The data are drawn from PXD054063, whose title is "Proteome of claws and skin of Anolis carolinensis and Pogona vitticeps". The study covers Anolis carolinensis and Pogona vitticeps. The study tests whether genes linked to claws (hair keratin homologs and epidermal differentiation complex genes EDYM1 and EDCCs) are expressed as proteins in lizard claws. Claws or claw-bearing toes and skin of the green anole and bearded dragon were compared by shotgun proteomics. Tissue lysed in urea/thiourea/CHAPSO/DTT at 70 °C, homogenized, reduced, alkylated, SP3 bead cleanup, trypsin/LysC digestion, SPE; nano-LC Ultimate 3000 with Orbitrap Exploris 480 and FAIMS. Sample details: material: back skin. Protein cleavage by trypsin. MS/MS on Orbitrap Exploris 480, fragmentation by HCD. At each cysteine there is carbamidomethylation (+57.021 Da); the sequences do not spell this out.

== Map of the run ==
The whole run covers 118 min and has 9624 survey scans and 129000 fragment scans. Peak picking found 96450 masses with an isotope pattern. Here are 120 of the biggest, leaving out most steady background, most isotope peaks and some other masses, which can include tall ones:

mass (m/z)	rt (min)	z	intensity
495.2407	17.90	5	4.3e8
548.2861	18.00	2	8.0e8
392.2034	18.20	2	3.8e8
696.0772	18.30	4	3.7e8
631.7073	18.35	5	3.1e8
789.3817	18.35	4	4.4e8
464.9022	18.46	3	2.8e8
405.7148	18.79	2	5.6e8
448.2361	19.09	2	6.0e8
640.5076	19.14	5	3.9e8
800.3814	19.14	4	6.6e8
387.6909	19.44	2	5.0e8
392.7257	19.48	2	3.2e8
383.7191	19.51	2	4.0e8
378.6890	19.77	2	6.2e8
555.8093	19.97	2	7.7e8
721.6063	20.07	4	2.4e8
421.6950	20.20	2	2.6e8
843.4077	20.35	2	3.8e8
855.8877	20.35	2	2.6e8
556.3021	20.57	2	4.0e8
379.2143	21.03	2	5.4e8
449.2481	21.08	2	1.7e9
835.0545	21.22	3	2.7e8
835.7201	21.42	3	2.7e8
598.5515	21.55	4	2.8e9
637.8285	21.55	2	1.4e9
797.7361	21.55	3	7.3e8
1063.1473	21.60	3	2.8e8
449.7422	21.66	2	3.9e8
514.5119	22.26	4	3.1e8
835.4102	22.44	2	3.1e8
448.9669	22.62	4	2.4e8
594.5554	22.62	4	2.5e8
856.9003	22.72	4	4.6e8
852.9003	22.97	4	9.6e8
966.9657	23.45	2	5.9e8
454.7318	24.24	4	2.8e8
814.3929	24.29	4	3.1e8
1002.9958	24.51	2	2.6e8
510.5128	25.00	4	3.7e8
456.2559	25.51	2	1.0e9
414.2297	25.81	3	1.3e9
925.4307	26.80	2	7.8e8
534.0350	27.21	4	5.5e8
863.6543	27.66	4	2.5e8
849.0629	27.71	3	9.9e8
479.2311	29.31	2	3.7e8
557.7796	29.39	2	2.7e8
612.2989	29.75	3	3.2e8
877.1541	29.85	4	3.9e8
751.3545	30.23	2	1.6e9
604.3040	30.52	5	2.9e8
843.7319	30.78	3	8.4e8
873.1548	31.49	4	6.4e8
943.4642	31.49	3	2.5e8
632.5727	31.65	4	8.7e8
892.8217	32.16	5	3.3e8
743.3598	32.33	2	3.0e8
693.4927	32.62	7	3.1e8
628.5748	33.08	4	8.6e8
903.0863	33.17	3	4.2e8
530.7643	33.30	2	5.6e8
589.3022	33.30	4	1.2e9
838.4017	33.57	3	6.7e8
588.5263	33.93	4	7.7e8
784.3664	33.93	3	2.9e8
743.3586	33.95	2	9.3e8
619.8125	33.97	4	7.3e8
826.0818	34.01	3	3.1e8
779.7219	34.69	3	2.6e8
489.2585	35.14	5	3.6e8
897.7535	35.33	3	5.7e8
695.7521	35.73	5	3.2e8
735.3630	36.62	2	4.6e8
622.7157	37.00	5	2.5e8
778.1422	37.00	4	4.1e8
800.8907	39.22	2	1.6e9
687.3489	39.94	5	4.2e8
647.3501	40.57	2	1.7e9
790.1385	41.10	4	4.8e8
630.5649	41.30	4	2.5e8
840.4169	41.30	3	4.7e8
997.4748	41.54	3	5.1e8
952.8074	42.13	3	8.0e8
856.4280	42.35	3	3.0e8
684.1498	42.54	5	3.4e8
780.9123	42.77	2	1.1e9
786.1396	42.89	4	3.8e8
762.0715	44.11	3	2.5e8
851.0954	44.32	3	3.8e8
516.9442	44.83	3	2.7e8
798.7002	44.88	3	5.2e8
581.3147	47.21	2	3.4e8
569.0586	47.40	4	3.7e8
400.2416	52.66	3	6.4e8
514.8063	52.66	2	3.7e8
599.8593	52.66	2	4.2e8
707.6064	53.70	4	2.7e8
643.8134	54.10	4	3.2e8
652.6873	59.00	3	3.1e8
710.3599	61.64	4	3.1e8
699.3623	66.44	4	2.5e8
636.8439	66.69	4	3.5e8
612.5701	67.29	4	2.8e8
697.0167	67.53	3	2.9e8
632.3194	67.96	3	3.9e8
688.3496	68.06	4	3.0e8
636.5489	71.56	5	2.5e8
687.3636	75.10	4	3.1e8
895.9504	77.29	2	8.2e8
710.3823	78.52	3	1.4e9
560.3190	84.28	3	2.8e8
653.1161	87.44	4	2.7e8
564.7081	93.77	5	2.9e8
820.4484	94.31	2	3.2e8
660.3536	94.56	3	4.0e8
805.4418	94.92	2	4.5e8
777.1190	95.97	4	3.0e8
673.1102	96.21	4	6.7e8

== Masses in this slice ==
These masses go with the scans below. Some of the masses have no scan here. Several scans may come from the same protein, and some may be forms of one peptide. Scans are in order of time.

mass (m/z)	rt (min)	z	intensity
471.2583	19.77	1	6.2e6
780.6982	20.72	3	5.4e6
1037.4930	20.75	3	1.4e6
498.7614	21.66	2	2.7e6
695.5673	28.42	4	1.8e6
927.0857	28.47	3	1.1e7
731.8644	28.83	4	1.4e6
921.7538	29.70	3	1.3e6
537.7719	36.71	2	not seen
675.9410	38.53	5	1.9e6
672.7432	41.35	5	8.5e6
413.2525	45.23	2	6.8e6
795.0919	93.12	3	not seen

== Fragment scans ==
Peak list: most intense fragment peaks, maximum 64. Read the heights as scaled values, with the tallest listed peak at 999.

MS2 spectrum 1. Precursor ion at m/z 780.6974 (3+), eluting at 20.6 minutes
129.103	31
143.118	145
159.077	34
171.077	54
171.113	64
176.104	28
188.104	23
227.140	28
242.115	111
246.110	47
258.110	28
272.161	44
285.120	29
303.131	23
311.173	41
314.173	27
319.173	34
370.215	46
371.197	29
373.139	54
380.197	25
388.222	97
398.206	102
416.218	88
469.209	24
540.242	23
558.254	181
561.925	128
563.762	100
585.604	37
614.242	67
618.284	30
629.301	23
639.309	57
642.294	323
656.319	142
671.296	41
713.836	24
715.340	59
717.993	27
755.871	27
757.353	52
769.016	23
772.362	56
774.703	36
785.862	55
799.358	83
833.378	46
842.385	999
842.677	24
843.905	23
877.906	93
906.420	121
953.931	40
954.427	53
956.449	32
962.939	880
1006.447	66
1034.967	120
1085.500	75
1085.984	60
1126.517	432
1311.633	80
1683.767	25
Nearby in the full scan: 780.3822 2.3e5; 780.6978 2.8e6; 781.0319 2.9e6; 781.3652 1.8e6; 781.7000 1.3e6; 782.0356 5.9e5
Best candidate: GLTGSP[Oxidation]GAP[Oxidation]GSDGKP[Oxidation]GPSGPP[Oxidation]GESGR, 0.75
Peak labels:
* 143.118 = a2+
* 159.077 = int(TG)
* 171.077 = int(P[Oxidation]G)
* 171.113 = b2+
* 242.115 = int(P[Oxidation]GA)
* 246.110 = int(TGS)
* 258.110 = int(GSP[Oxidation])
* 272.161 = b3+
* 311.173 = b4-H2O+
* 319.173 = y3+
* 373.139 = int(P[Oxidation]GSD)
* 388.222 = a5+
* 398.206 = b5-H2O+
* 416.218 = b5+
* 558.254 = int(P[Oxidation]GSDGK)
* 563.762 = y12++
* 618.284 = y6+
* 639.309 = b8-H2O+
* 656.319 = y14++
* 713.836 = y15++
* 715.340 = y7+
* 757.353 = y16++
* 772.362 = y8+
* 785.862 = y17++
* 833.378 = y18-H2O++
* 842.385 = y18++
* 877.906 = y19++
* 906.420 = y20++
* 953.931 = y21-H2O++
* 954.427 = y21-NH3++
* 956.449 = y10+
* 962.939 = y21++
* 1006.447 = y22++
* 1034.967 = y23++
* 1085.500 = y24++
* 1126.517 = y12+
* 1311.633 = y14+
* 1683.767 = y18+

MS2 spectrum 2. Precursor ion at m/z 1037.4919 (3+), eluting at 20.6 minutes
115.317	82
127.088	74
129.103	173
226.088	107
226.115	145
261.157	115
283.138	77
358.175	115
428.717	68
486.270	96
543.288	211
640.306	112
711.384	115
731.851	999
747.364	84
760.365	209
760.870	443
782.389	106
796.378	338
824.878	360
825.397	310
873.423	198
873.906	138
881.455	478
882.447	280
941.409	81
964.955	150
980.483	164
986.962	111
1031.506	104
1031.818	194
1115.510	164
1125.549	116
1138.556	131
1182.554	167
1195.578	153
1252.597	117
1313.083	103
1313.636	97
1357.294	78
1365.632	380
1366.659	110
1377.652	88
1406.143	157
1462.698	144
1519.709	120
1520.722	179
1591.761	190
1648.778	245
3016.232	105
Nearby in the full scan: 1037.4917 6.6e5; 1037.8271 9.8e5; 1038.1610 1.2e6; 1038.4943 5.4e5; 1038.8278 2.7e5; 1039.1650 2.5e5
Best candidate: GDKGPAGERGEAGPP[Oxidation]GAAGPP[Oxidation]GGP[Oxidation]GSP[Oxidation]GPAGPQGGK, 0.35
Peak labels:
* 129.103 = y1-H2O+
* 261.157 = y3+
* 283.138 = b3-H2O+
* 358.175 = b4+
* 486.270 = y5+
* 543.288 = y6+
* 640.306 = b14++
* 711.384 = y8+
* 731.851 = y17++
* 760.365 = y18++
* 760.870 = b17++
* 796.378 = b18++
* 824.878 = b19++
* 873.423 = b20++
* 881.455 = y10+
* 964.955 = y23++
* 986.962 = b23++
* 1031.506 = precursor-H2O+++
* 1031.818 = precursor-NH3+++
* 1115.510 = b26++
* 1125.549 = b12+
* 1138.556 = y13+
* 1182.554 = b13+
* 1195.578 = y14+
* 1252.597 = y15+
* 1313.083 = b31++
* 1365.632 = y16+
* 1462.698 = y17+
* 1519.709 = y18+
* 1520.722 = b17+
* 1591.761 = b18+
* 1648.778 = b19+

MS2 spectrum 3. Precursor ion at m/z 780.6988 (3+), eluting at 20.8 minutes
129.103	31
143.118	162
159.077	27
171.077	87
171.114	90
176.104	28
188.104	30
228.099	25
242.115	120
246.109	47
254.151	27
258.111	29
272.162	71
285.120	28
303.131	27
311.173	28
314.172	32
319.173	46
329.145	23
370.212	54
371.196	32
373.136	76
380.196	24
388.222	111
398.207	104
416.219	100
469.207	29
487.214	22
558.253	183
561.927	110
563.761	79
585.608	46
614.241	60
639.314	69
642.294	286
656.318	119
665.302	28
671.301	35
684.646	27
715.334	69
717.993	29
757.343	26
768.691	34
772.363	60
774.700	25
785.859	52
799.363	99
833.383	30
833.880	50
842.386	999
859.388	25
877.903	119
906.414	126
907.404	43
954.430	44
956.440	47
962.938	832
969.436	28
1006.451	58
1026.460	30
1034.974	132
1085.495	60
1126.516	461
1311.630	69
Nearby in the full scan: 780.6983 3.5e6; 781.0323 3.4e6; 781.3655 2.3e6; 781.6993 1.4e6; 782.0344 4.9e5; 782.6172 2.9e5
Best candidate: GLTGSP[Oxidation]GAP[Oxidation]GSDGKP[Oxidation]GPSGPP[Oxidation]GESGR, 0.70
Peak labels:
* 143.118 = a2+
* 159.077 = int(TG)
* 171.077 = int(P[Oxidation]G)
* 171.114 = b2+
* 228.099 = int(TGS-H2O)
* 242.115 = int(P[Oxidation]GA)
* 246.109 = int(TGS)
* 254.151 = b3-H2O+
* 258.111 = int(GSP[Oxidation])
* 272.162 = b3+
* 311.173 = b4-H2O+
* 319.173 = y3+
* 329.145 = int(SP[Oxidation]GA)
* 373.136 = int(P[Oxidation]GSD)
* 388.222 = a5+
* 398.207 = b5-H2O+
* 416.219 = b5+
* 558.253 = int(P[Oxidation]GSDGK)
* 563.761 = y12++
* 639.314 = b8-H2O+
* 656.318 = y14++
* 715.334 = y7+
* 757.343 = y16++
* 772.363 = y8+
* 774.700 = precursor-H2O+++
* 785.859 = y17++
* 833.383 = y18-H2O++
* 833.880 = y18-NH3++
* 842.386 = y18++
* 859.388 = y9+
* 877.903 = y19++
* 906.414 = y20++
* 954.430 = y21-NH3++
* 956.440 = y10+
* 962.938 = y21++
* 1006.451 = y22++
* 1026.460 = y23-NH3++
* 1034.974 = y23++
* 1085.495 = y24++
* 1126.516 = y12+
* 1311.630 = y14+

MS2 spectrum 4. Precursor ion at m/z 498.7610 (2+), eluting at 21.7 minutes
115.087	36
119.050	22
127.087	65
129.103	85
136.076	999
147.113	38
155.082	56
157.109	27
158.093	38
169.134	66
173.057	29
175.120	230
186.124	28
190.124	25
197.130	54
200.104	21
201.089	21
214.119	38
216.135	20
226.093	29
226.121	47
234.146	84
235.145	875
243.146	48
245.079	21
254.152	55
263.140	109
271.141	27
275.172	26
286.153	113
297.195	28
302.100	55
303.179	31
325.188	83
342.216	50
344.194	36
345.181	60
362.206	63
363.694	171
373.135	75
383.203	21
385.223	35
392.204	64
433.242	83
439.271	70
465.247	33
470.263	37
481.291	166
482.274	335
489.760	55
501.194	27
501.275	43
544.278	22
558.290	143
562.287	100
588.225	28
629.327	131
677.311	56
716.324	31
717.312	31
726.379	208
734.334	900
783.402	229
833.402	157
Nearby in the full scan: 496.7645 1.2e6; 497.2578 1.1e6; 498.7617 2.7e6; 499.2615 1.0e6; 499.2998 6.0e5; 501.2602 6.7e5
Best candidate: GGVGPAGPEGAK, 0.95
Peak labels:
* 129.103 = y1-H2O+
* 147.113 = y1+
* 186.124 = a3+
* 214.119 = b3+
* 243.146 = a4+
* 271.141 = b4+
* 275.172 = y3+
* 363.694 = y8++
* 383.203 = y9-H2O++
* 392.204 = y9++
* 489.760 = precursor-H2O++
* 558.290 = y6+
* 629.327 = y7+
* 726.379 = y8+
* 783.402 = y9+

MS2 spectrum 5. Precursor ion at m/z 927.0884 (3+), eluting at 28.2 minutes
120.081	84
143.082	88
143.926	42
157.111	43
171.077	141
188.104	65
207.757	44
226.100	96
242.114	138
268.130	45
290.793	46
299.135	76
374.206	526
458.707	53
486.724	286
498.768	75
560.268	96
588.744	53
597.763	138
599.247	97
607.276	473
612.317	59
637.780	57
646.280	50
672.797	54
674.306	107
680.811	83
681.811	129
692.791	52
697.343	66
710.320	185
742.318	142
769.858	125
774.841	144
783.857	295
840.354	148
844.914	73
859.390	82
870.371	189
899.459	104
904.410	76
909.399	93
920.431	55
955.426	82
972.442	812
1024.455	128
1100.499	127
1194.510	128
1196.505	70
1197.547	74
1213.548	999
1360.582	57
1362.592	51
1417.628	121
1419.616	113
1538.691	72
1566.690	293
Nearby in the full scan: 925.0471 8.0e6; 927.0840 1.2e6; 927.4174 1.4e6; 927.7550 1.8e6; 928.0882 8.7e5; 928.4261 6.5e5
Best candidate: GGP[Oxidation]GDRGEQGPP[Oxidation]GPAGFP[Oxidation]GAP[Oxidation]GQNGEP[Oxidation]GGK, 0.35
Peak labels:
* 120.081 = imm. F
* 143.082 = int(GP[Oxidation]-CO)
* 171.077 = int(GP[Oxidation])
* 242.114 = int(P[Oxidation]GA)
* 268.130 = int(GPP[Oxidation])
* 299.135 = int(P[Oxidation]GQ)
* 374.206 = y4+
* 486.724 = y10++
* 560.268 = y6+
* 588.744 = b13-H2O++
* 597.763 = b13++
* 599.247 = int(P[Oxidation]GQNGE)
* 607.276 = y13++
* 637.780 = b14-NH3++
* 646.280 = b14++
* 672.797 = b15-H2O++
* 674.306 = y7+
* 680.811 = y14++
* 681.811 = b15++
* 710.320 = b16++
* 742.318 = b8+
* 774.841 = b17-H2O++
* 783.857 = b17++
* 859.390 = y9+
* 870.371 = b9+
* 904.410 = b20++
* 909.399 = b10-H2O+
* 955.426 = y21++
* 972.442 = y10+
* 1024.455 = b11+
* 1100.499 = y12+
* 1194.510 = b13+
* 1196.505 = y13-NH3+
* 1213.548 = y13+
* 1362.592 = b15+
* 1417.628 = y15+
* 1419.616 = b16+
* 1538.691 = a17+
* 1566.690 = b17+

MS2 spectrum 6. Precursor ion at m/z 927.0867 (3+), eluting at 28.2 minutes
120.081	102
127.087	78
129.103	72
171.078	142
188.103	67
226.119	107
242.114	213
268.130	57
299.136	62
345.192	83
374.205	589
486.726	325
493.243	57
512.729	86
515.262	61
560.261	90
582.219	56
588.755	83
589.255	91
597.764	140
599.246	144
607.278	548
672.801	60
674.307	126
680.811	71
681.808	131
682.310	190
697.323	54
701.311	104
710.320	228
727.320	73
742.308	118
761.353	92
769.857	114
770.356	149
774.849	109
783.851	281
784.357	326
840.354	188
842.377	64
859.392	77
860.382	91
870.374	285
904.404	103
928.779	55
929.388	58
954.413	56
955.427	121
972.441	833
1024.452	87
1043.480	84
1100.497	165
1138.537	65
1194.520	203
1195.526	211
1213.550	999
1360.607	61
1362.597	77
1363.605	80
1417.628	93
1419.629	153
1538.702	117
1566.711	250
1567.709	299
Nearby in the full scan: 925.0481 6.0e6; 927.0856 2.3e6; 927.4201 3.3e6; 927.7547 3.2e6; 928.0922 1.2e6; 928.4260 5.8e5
Best candidate: GGP[Oxidation]GDRGEQGPP[Oxidation]GPAGFP[Oxidation]GAP[Oxidation]GQNGEP[Oxidation]GGK, 0.35
Peak labels:
* 120.081 = imm. F
* 129.103 = y1-H2O+
* 171.078 = int(GP[Oxidation])
* 226.119 = int(GPA)
* 242.114 = int(P[Oxidation]GA)
* 268.130 = int(GPP[Oxidation])
* 299.136 = int(P[Oxidation]GQ)
* 374.205 = y4+
* 486.726 = y10++
* 493.243 = int(PP[Oxidation]GPAG)
* 512.729 = b11++
* 560.261 = y6+
* 588.755 = b13-H2O++
* 589.255 = b13-NH3++
* 597.764 = b13++
* 599.246 = int(P[Oxidation]GQNGE)
* 607.278 = y13++
* 672.801 = b15-H2O++
* 674.307 = y7+
* 680.811 = y14++
* 681.808 = b15++
* 682.310 = b15++ M+1
* 701.311 = b16-H2O++
* 710.320 = b16++
* 742.308 = b8+
* 774.849 = b17-H2O++
* 783.851 = b17++
* 784.357 = y8-H2O+
* 842.377 = y9-NH3+
* 859.392 = y9+
* 860.382 = b19-NH3++
* 870.374 = b9+
* 904.404 = b20++
* 955.427 = y21++
* 972.441 = y10+
* 1024.452 = b11+
* 1043.480 = y11+
* 1100.497 = y12+
* 1194.520 = b13+
* 1195.526 = y13-H2O+
* 1213.550 = y13+
* 1360.607 = y14+
* 1362.597 = b15+
* 1363.605 = b15+ M+1
* 1417.628 = y15+
* 1419.629 = b16+
* 1538.702 = a17+
* 1566.711 = b17+
* 1567.709 = y17-H2O+

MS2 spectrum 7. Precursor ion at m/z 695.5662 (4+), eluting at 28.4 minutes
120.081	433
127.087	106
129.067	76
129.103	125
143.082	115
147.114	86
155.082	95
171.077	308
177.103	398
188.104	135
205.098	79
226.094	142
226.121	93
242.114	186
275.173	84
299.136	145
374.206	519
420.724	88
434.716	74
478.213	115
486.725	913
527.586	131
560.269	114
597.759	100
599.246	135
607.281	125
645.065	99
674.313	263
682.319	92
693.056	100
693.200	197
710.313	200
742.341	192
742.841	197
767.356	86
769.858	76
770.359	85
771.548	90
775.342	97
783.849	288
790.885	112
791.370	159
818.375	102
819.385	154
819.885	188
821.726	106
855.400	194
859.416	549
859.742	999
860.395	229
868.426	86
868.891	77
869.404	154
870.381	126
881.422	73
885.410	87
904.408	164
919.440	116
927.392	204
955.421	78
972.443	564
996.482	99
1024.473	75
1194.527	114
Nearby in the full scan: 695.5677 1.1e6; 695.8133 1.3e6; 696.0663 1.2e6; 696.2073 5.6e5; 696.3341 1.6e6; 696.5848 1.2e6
Best candidate: GGP[Oxidation]GDRGEQGPP[Oxidation]GPAGFP[Oxidation]GAP[Oxidation]GQNGEP[Oxidation]GGK, 0.30
Peak labels:
* 120.081 = imm. F
* 127.087 = int(GP-CO)
* 129.067 = int(AG)
* 129.103 = y1-H2O+
* 143.082 = int(GP[Oxidation]-CO)
* 147.114 = y1+
* 155.082 = int(GP)
* 171.077 = int(GP[Oxidation])
* 177.103 = int(GF-CO)
* 205.098 = int(GF)
* 226.121 = int(GPA)
* 242.114 = int(P[Oxidation]GA)
* 299.136 = int(P[Oxidation]GQ)
* 374.206 = y4+
* 478.213 = y10-NH3++
* 486.725 = y10++
* 560.269 = y6+
* 597.759 = b13++
* 599.246 = int(P[Oxidation]GQNGE)
* 607.281 = y13++
* 674.313 = y7+
* 710.313 = b16++
* 775.342 = b17-NH3++
* 783.849 = b17++
* 868.891 = b19++
* 869.404 = y19-H2O++
* 870.381 = b9+
* 904.408 = b20++
* 927.392 = b10+
* 955.421 = y21++
* 972.443 = y10+
* 1194.527 = b13+

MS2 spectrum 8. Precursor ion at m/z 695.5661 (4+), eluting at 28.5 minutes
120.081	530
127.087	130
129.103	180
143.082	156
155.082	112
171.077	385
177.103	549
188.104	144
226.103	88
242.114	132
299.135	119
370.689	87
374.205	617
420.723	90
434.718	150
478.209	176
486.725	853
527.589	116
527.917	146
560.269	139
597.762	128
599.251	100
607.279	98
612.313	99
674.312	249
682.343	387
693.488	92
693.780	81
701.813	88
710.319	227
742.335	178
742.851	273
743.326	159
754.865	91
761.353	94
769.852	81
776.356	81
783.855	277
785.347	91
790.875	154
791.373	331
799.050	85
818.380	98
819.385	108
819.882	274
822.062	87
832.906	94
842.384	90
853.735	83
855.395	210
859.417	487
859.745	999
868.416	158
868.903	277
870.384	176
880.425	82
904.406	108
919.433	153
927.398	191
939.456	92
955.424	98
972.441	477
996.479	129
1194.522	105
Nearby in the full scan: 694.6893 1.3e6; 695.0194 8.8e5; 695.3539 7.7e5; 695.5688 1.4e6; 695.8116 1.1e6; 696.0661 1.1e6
Best candidate: GGP[Oxidation]GDRGEQGPP[Oxidation]GPAGFP[Oxidation]GAP[Oxidation]GQNGEP[Oxidation]GGK, 0.35
Peak labels:
* 120.081 = imm. F
* 129.103 = y1-H2O+
* 242.114 = int(P[Oxidation]GA)
* 299.135 = int(P[Oxidation]GQ)
* 374.205 = y4+
* 478.209 = y10-NH3++
* 486.725 = y10++
* 560.269 = y6+
* 597.762 = b13++
* 607.279 = y13++
* 674.312 = y7+
* 701.813 = b16-NH3++
* 710.319 = b16++
* 783.855 = b17++
* 785.347 = y8-NH3+
* 904.406 = b20++
* 927.398 = b10+
* 972.441 = y10+
* 1194.522 = b13+

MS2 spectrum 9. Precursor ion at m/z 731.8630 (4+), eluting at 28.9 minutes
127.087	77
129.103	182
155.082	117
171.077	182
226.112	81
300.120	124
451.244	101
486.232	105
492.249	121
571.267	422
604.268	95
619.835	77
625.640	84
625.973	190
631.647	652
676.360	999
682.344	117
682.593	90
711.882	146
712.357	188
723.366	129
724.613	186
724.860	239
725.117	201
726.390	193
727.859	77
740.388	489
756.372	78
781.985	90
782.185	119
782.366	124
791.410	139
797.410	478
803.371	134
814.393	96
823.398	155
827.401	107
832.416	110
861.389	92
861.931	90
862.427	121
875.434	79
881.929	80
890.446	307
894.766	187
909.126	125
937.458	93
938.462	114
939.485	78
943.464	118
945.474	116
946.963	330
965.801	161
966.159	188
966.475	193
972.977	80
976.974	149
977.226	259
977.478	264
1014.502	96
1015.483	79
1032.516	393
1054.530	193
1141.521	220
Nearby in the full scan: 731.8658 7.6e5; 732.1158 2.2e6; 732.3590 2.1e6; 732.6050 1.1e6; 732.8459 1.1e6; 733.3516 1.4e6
Best candidate: unknown

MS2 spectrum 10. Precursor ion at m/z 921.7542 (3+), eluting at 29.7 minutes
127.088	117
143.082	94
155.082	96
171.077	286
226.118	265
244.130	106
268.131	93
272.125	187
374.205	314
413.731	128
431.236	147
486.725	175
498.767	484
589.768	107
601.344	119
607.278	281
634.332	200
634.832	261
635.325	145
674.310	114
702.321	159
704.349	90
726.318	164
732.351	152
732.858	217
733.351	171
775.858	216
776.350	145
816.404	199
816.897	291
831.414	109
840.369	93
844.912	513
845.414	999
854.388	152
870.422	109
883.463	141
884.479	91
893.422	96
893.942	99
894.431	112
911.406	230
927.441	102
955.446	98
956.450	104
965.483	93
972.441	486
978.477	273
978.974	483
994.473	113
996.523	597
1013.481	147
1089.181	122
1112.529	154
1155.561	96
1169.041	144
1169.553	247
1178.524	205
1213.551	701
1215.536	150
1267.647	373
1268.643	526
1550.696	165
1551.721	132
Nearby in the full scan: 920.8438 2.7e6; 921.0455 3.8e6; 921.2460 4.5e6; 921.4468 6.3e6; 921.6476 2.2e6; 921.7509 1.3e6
Best candidate: GGPGDRGEQGPP[Oxidation]GPAGFP[Oxidation]GAP[Oxidation]GQNGEP[Oxidation]GGK, 0.35
Peak labels:
* 226.118 = int(GPA)
* 244.130 = y3-NH3+
* 268.131 = int(GPP[Oxidation])
* 272.125 = y6-NH3++
* 374.205 = y4+
* 486.725 = y10++
* 589.768 = b13++
* 607.278 = y13++
* 674.310 = y7+
* 702.321 = b16++
* 726.318 = b8+
* 775.858 = b17++
* 854.388 = b9+
* 911.406 = b10+
* 955.446 = y21++
* 972.441 = y10+
* 1178.524 = b13+
* 1213.551 = y13+
* 1550.696 = b17+

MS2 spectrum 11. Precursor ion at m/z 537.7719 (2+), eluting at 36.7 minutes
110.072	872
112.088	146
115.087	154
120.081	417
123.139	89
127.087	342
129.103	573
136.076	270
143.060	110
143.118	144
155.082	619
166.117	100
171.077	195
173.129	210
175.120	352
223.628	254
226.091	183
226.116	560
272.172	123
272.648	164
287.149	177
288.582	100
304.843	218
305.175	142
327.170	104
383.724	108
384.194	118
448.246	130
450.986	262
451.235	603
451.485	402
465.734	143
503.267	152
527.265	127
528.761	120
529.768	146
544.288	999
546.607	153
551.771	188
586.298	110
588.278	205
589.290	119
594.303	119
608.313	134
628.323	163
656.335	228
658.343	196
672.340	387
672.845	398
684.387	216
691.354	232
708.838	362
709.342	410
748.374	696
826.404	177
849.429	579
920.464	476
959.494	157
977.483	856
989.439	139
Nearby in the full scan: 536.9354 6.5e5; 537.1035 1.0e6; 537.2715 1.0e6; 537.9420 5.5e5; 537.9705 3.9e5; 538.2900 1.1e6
Best candidate: PGATGFPGSAGR, 0.99
Peak labels:
* 112.088 = imm. R-NH3
* 120.081 = imm. F
* 127.087 = a2+
* 155.082 = b2+
* 175.120 = y1+
* 226.116 = b3+
* 272.648 = y6++
* 327.170 = b4+
* 384.194 = b5+
* 527.265 = y6-NH3+
* 528.761 = precursor-H2O++
* 544.288 = y6+
* 628.323 = b7+
* 691.354 = y7+
* 748.374 = y8+
* 849.429 = y9+
* 920.464 = y10+
* 977.483 = y11+

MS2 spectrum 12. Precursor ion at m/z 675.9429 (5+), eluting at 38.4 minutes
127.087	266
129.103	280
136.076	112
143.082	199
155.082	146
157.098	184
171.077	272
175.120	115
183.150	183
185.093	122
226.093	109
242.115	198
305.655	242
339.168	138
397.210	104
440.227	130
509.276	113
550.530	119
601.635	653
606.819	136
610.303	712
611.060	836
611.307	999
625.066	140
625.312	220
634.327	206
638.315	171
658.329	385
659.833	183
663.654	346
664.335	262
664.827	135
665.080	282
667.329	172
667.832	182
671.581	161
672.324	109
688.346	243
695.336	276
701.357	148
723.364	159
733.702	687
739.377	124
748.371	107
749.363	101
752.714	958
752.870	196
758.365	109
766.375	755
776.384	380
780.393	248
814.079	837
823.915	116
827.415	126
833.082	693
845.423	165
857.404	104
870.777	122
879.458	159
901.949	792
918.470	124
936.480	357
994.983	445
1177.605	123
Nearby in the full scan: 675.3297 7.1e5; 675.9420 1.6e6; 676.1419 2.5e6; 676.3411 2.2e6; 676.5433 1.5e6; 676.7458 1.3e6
Best candidate: VGP[Oxidation]P[Oxidation]GPTGALGP[Oxidation]AGPIGEP[Oxidation]GKEGPP[Oxidation]GLRGDP[Oxidation]GAHGR, 0.25; or VGPP[Oxidation]GP[Oxidation]TGALGP[Oxidation]AGPIGEP[Oxidation]GKEGPP[Oxidation]GLRGDP[Oxidation]GAHGR, 0.25; or VGP[Oxidation]P[Oxidation]GPTGALGPAGP[Oxidation]IGEP[Oxidation]GKEGPP[Oxidation]GLRGDP[Oxidation]GAHGR, 0.20
The fragments leave the site open.
Peak labels for the first candidate:
* 127.087 = int(GP-CO)
* 129.103 = a2+
* 143.082 = int(GP[Oxidation]-CO)
* 155.082 = int(GP)
* 157.098 = b2+
* 171.077 = int(GP[Oxidation])
* 175.120 = y1+
* 185.093 = int(P[Oxidation]A)
* 242.115 = int(GP[Oxidation]A)
* 305.655 = y6++
* 339.168 = int(P[Oxidation]AGP)
* 397.210 = int(PIGE)
* 440.227 = y13+++
* 509.276 = int(P[Oxidation]AGPIG)
* 601.635 = y18+++
* 610.303 = y6+
* 611.307 = y12++
* 638.315 = b7+
* 659.833 = y13++
* 663.654 = y20+++
* 688.346 = y14++
* 695.336 = b8+
* 701.357 = y21+++
* 733.702 = y22+++
* 748.371 = b9-H2O+
* 752.714 = y23+++
* 752.870 = y15++
* 766.375 = b9+
* 776.384 = y24+++
* 814.079 = y25+++
* 833.082 = y26+++
* 845.423 = y17++
* 870.777 = y27+++
* 879.458 = b10+
* 901.949 = y18++
* 918.470 = b11-H2O+
* 936.480 = b11+
* 994.983 = y20++
* 1177.605 = b14+

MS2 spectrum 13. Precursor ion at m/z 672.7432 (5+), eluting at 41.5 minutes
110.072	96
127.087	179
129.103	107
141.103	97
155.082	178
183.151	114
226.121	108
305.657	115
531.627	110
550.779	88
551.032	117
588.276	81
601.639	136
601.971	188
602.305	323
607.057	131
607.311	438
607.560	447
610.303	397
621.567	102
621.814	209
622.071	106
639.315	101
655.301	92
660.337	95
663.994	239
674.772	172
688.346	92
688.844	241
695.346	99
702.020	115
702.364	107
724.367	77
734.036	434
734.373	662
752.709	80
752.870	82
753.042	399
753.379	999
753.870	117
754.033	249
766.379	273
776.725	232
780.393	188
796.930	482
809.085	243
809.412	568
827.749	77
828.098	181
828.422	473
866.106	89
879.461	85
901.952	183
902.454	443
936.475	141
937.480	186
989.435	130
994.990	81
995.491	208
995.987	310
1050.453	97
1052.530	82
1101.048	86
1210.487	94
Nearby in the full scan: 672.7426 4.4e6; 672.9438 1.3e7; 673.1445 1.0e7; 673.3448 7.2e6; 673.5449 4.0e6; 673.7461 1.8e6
Best candidate: VGP[Oxidation]P[Oxidation]GPTGALGPAGPIGEP[Oxidation]GKEGPP[Oxidation]GLRGDP[Oxidation]GAHGR, 0.35
Peak labels:
* 110.072 = imm. H
* 129.103 = a2+
* 305.657 = y6++
* 601.639 = y18+++
* 601.971 = y18+++ M+1
* 602.305 = y12-H2O++
* 610.303 = y6+
* 688.346 = y14++
* 695.346 = b8+
* 752.709 = y23+++
* 752.870 = y15++
* 766.379 = b9+
* 827.749 = y26+++
* 879.461 = b10+
* 901.952 = y18++
* 936.475 = b11+
* 994.990 = y20++

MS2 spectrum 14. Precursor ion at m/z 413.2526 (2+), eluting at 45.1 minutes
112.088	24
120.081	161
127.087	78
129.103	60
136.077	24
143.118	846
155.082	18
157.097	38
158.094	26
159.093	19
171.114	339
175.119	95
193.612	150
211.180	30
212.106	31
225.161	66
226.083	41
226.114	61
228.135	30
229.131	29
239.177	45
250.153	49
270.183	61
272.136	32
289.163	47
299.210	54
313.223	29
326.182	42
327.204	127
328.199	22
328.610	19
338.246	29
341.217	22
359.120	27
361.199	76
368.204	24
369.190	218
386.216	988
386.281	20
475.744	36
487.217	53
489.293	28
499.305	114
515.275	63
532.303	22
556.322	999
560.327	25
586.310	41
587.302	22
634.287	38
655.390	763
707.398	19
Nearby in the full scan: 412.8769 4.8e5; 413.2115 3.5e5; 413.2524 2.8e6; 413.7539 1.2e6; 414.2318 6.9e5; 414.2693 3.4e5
Best candidate: GIVGLPGGR, 0.99
Peak labels:
* 112.088 = imm. R-NH3
* 127.087 = int(PG-CO)
* 129.103 = int(VG-CO)
* 143.118 = a2+
* 155.082 = int(PG)
* 157.097 = int(VG)
* 158.094 = y1-NH3+
* 171.114 = b2+
* 175.119 = y1+
* 193.612 = y4++
* 212.106 = int(PGG)
* 250.153 = y5++
* 270.183 = b3+
* 272.136 = y3-NH3+
* 289.163 = y3+
* 299.210 = a4+
* 327.204 = b4+
* 328.199 = y7++
* 368.204 = y4-H2O+
* 369.190 = y4-NH3+
* 386.216 = y4+
* 499.305 = y5+
* 556.322 = y6+
* 655.390 = y7+

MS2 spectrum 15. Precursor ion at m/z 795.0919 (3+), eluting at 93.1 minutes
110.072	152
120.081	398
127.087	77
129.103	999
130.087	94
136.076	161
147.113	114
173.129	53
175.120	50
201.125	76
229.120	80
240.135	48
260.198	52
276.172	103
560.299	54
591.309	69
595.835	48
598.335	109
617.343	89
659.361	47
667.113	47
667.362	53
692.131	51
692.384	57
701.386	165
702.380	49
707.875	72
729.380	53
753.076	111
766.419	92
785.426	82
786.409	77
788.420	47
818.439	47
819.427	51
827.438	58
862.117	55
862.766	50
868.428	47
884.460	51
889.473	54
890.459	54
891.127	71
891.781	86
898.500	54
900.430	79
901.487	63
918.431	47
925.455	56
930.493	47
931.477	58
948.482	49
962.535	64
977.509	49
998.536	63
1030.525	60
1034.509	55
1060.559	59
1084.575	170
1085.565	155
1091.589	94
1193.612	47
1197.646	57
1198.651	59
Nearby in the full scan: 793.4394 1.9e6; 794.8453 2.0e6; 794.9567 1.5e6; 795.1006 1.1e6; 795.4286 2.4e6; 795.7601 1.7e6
Best candidate: RLGPGGLDPVEVYESLPSELQK, 0.90
Peak labels:
* 127.087 = b2-NH3++
* 129.103 = y1-H2O+
* 130.087 = y1-NH3+
* 136.076 = imm. Y
* 147.113 = y1+
* 595.835 = b12++
* 701.386 = y6+
* 766.419 = b8+
* 884.460 = y8-NH3+
* 890.459 = b17++
* 901.487 = y8+
* 925.455 = b18-NH3++
* 962.535 = b10+
* 1030.525 = y9+
* 1091.589 = b11+
* 1193.612 = y10+

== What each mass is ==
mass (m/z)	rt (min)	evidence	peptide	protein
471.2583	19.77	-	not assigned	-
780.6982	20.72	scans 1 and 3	GLTGSP[Oxidation]GAP[Oxidation]GSDGKP[Oxidation]GPSGPP[Oxidation]GESGR (uncertain)	COL3A1, if the peptide is right
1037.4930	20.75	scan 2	GDKGPAGERGEAGPP[Oxidation]GAAGPP[Oxidation]GGP[Oxidation]GSP[Oxidation]GPAGPQGGK (only a guess)	COL3A1, if the peptide is right
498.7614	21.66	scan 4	GGVGPAGPEGAK	COL3A1
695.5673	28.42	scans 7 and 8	GGP[Oxidation]GDRGEQGPP[Oxidation]GPAGFP[Oxidation]GAP[Oxidation]GQNGEP[Oxidation]GGK (only a guess)	COL3A1, if the peptide is right
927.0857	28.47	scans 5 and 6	GGP[Oxidation]GDRGEQGPP[Oxidation]GPAGFP[Oxidation]GAP[Oxidation]GQNGEP[Oxidation]GGK (only a guess)	COL3A1, if the peptide is right
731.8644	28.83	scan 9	not assigned	-
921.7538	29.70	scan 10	GGPGDRGEQGPP[Oxidation]GPAGFP[Oxidation]GAP[Oxidation]GQNGEP[Oxidation]GGK (only a guess)	COL3A1, if the peptide is right
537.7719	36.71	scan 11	PGATGFPGSAGR	COL5A2
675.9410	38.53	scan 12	VGP[Oxidation]P[Oxidation]GPTGALGP[Oxidation]AGPIGEP[Oxidation]GKEGPP[Oxidation]GLRGDP[Oxidation]GAHGR (only a guess)	COL5A2, if the peptide is right
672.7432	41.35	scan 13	VGP[Oxidation]P[Oxidation]GPTGALGPAGPIGEP[Oxidation]GKEGPP[Oxidation]GLRGDP[Oxidation]GAHGR (only a guess)	COL5A2, if the peptide is right
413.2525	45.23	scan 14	GIVGLPGGR	COL3A1
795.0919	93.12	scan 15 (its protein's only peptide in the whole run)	RLGPGGLDPVEVYESLPSELQK	CDC37 (rests on one peptide)

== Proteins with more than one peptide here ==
- Scans 4 and 14: 2 peptides of Collagen alpha-1(III) chain (COL3A1, A0A6J0UH75). These scans cover residues 692-703 and 953-961 of its 1457 residues. Scans 1, 2, 3, 5, 6, 7, 8 and 10 may belong here too.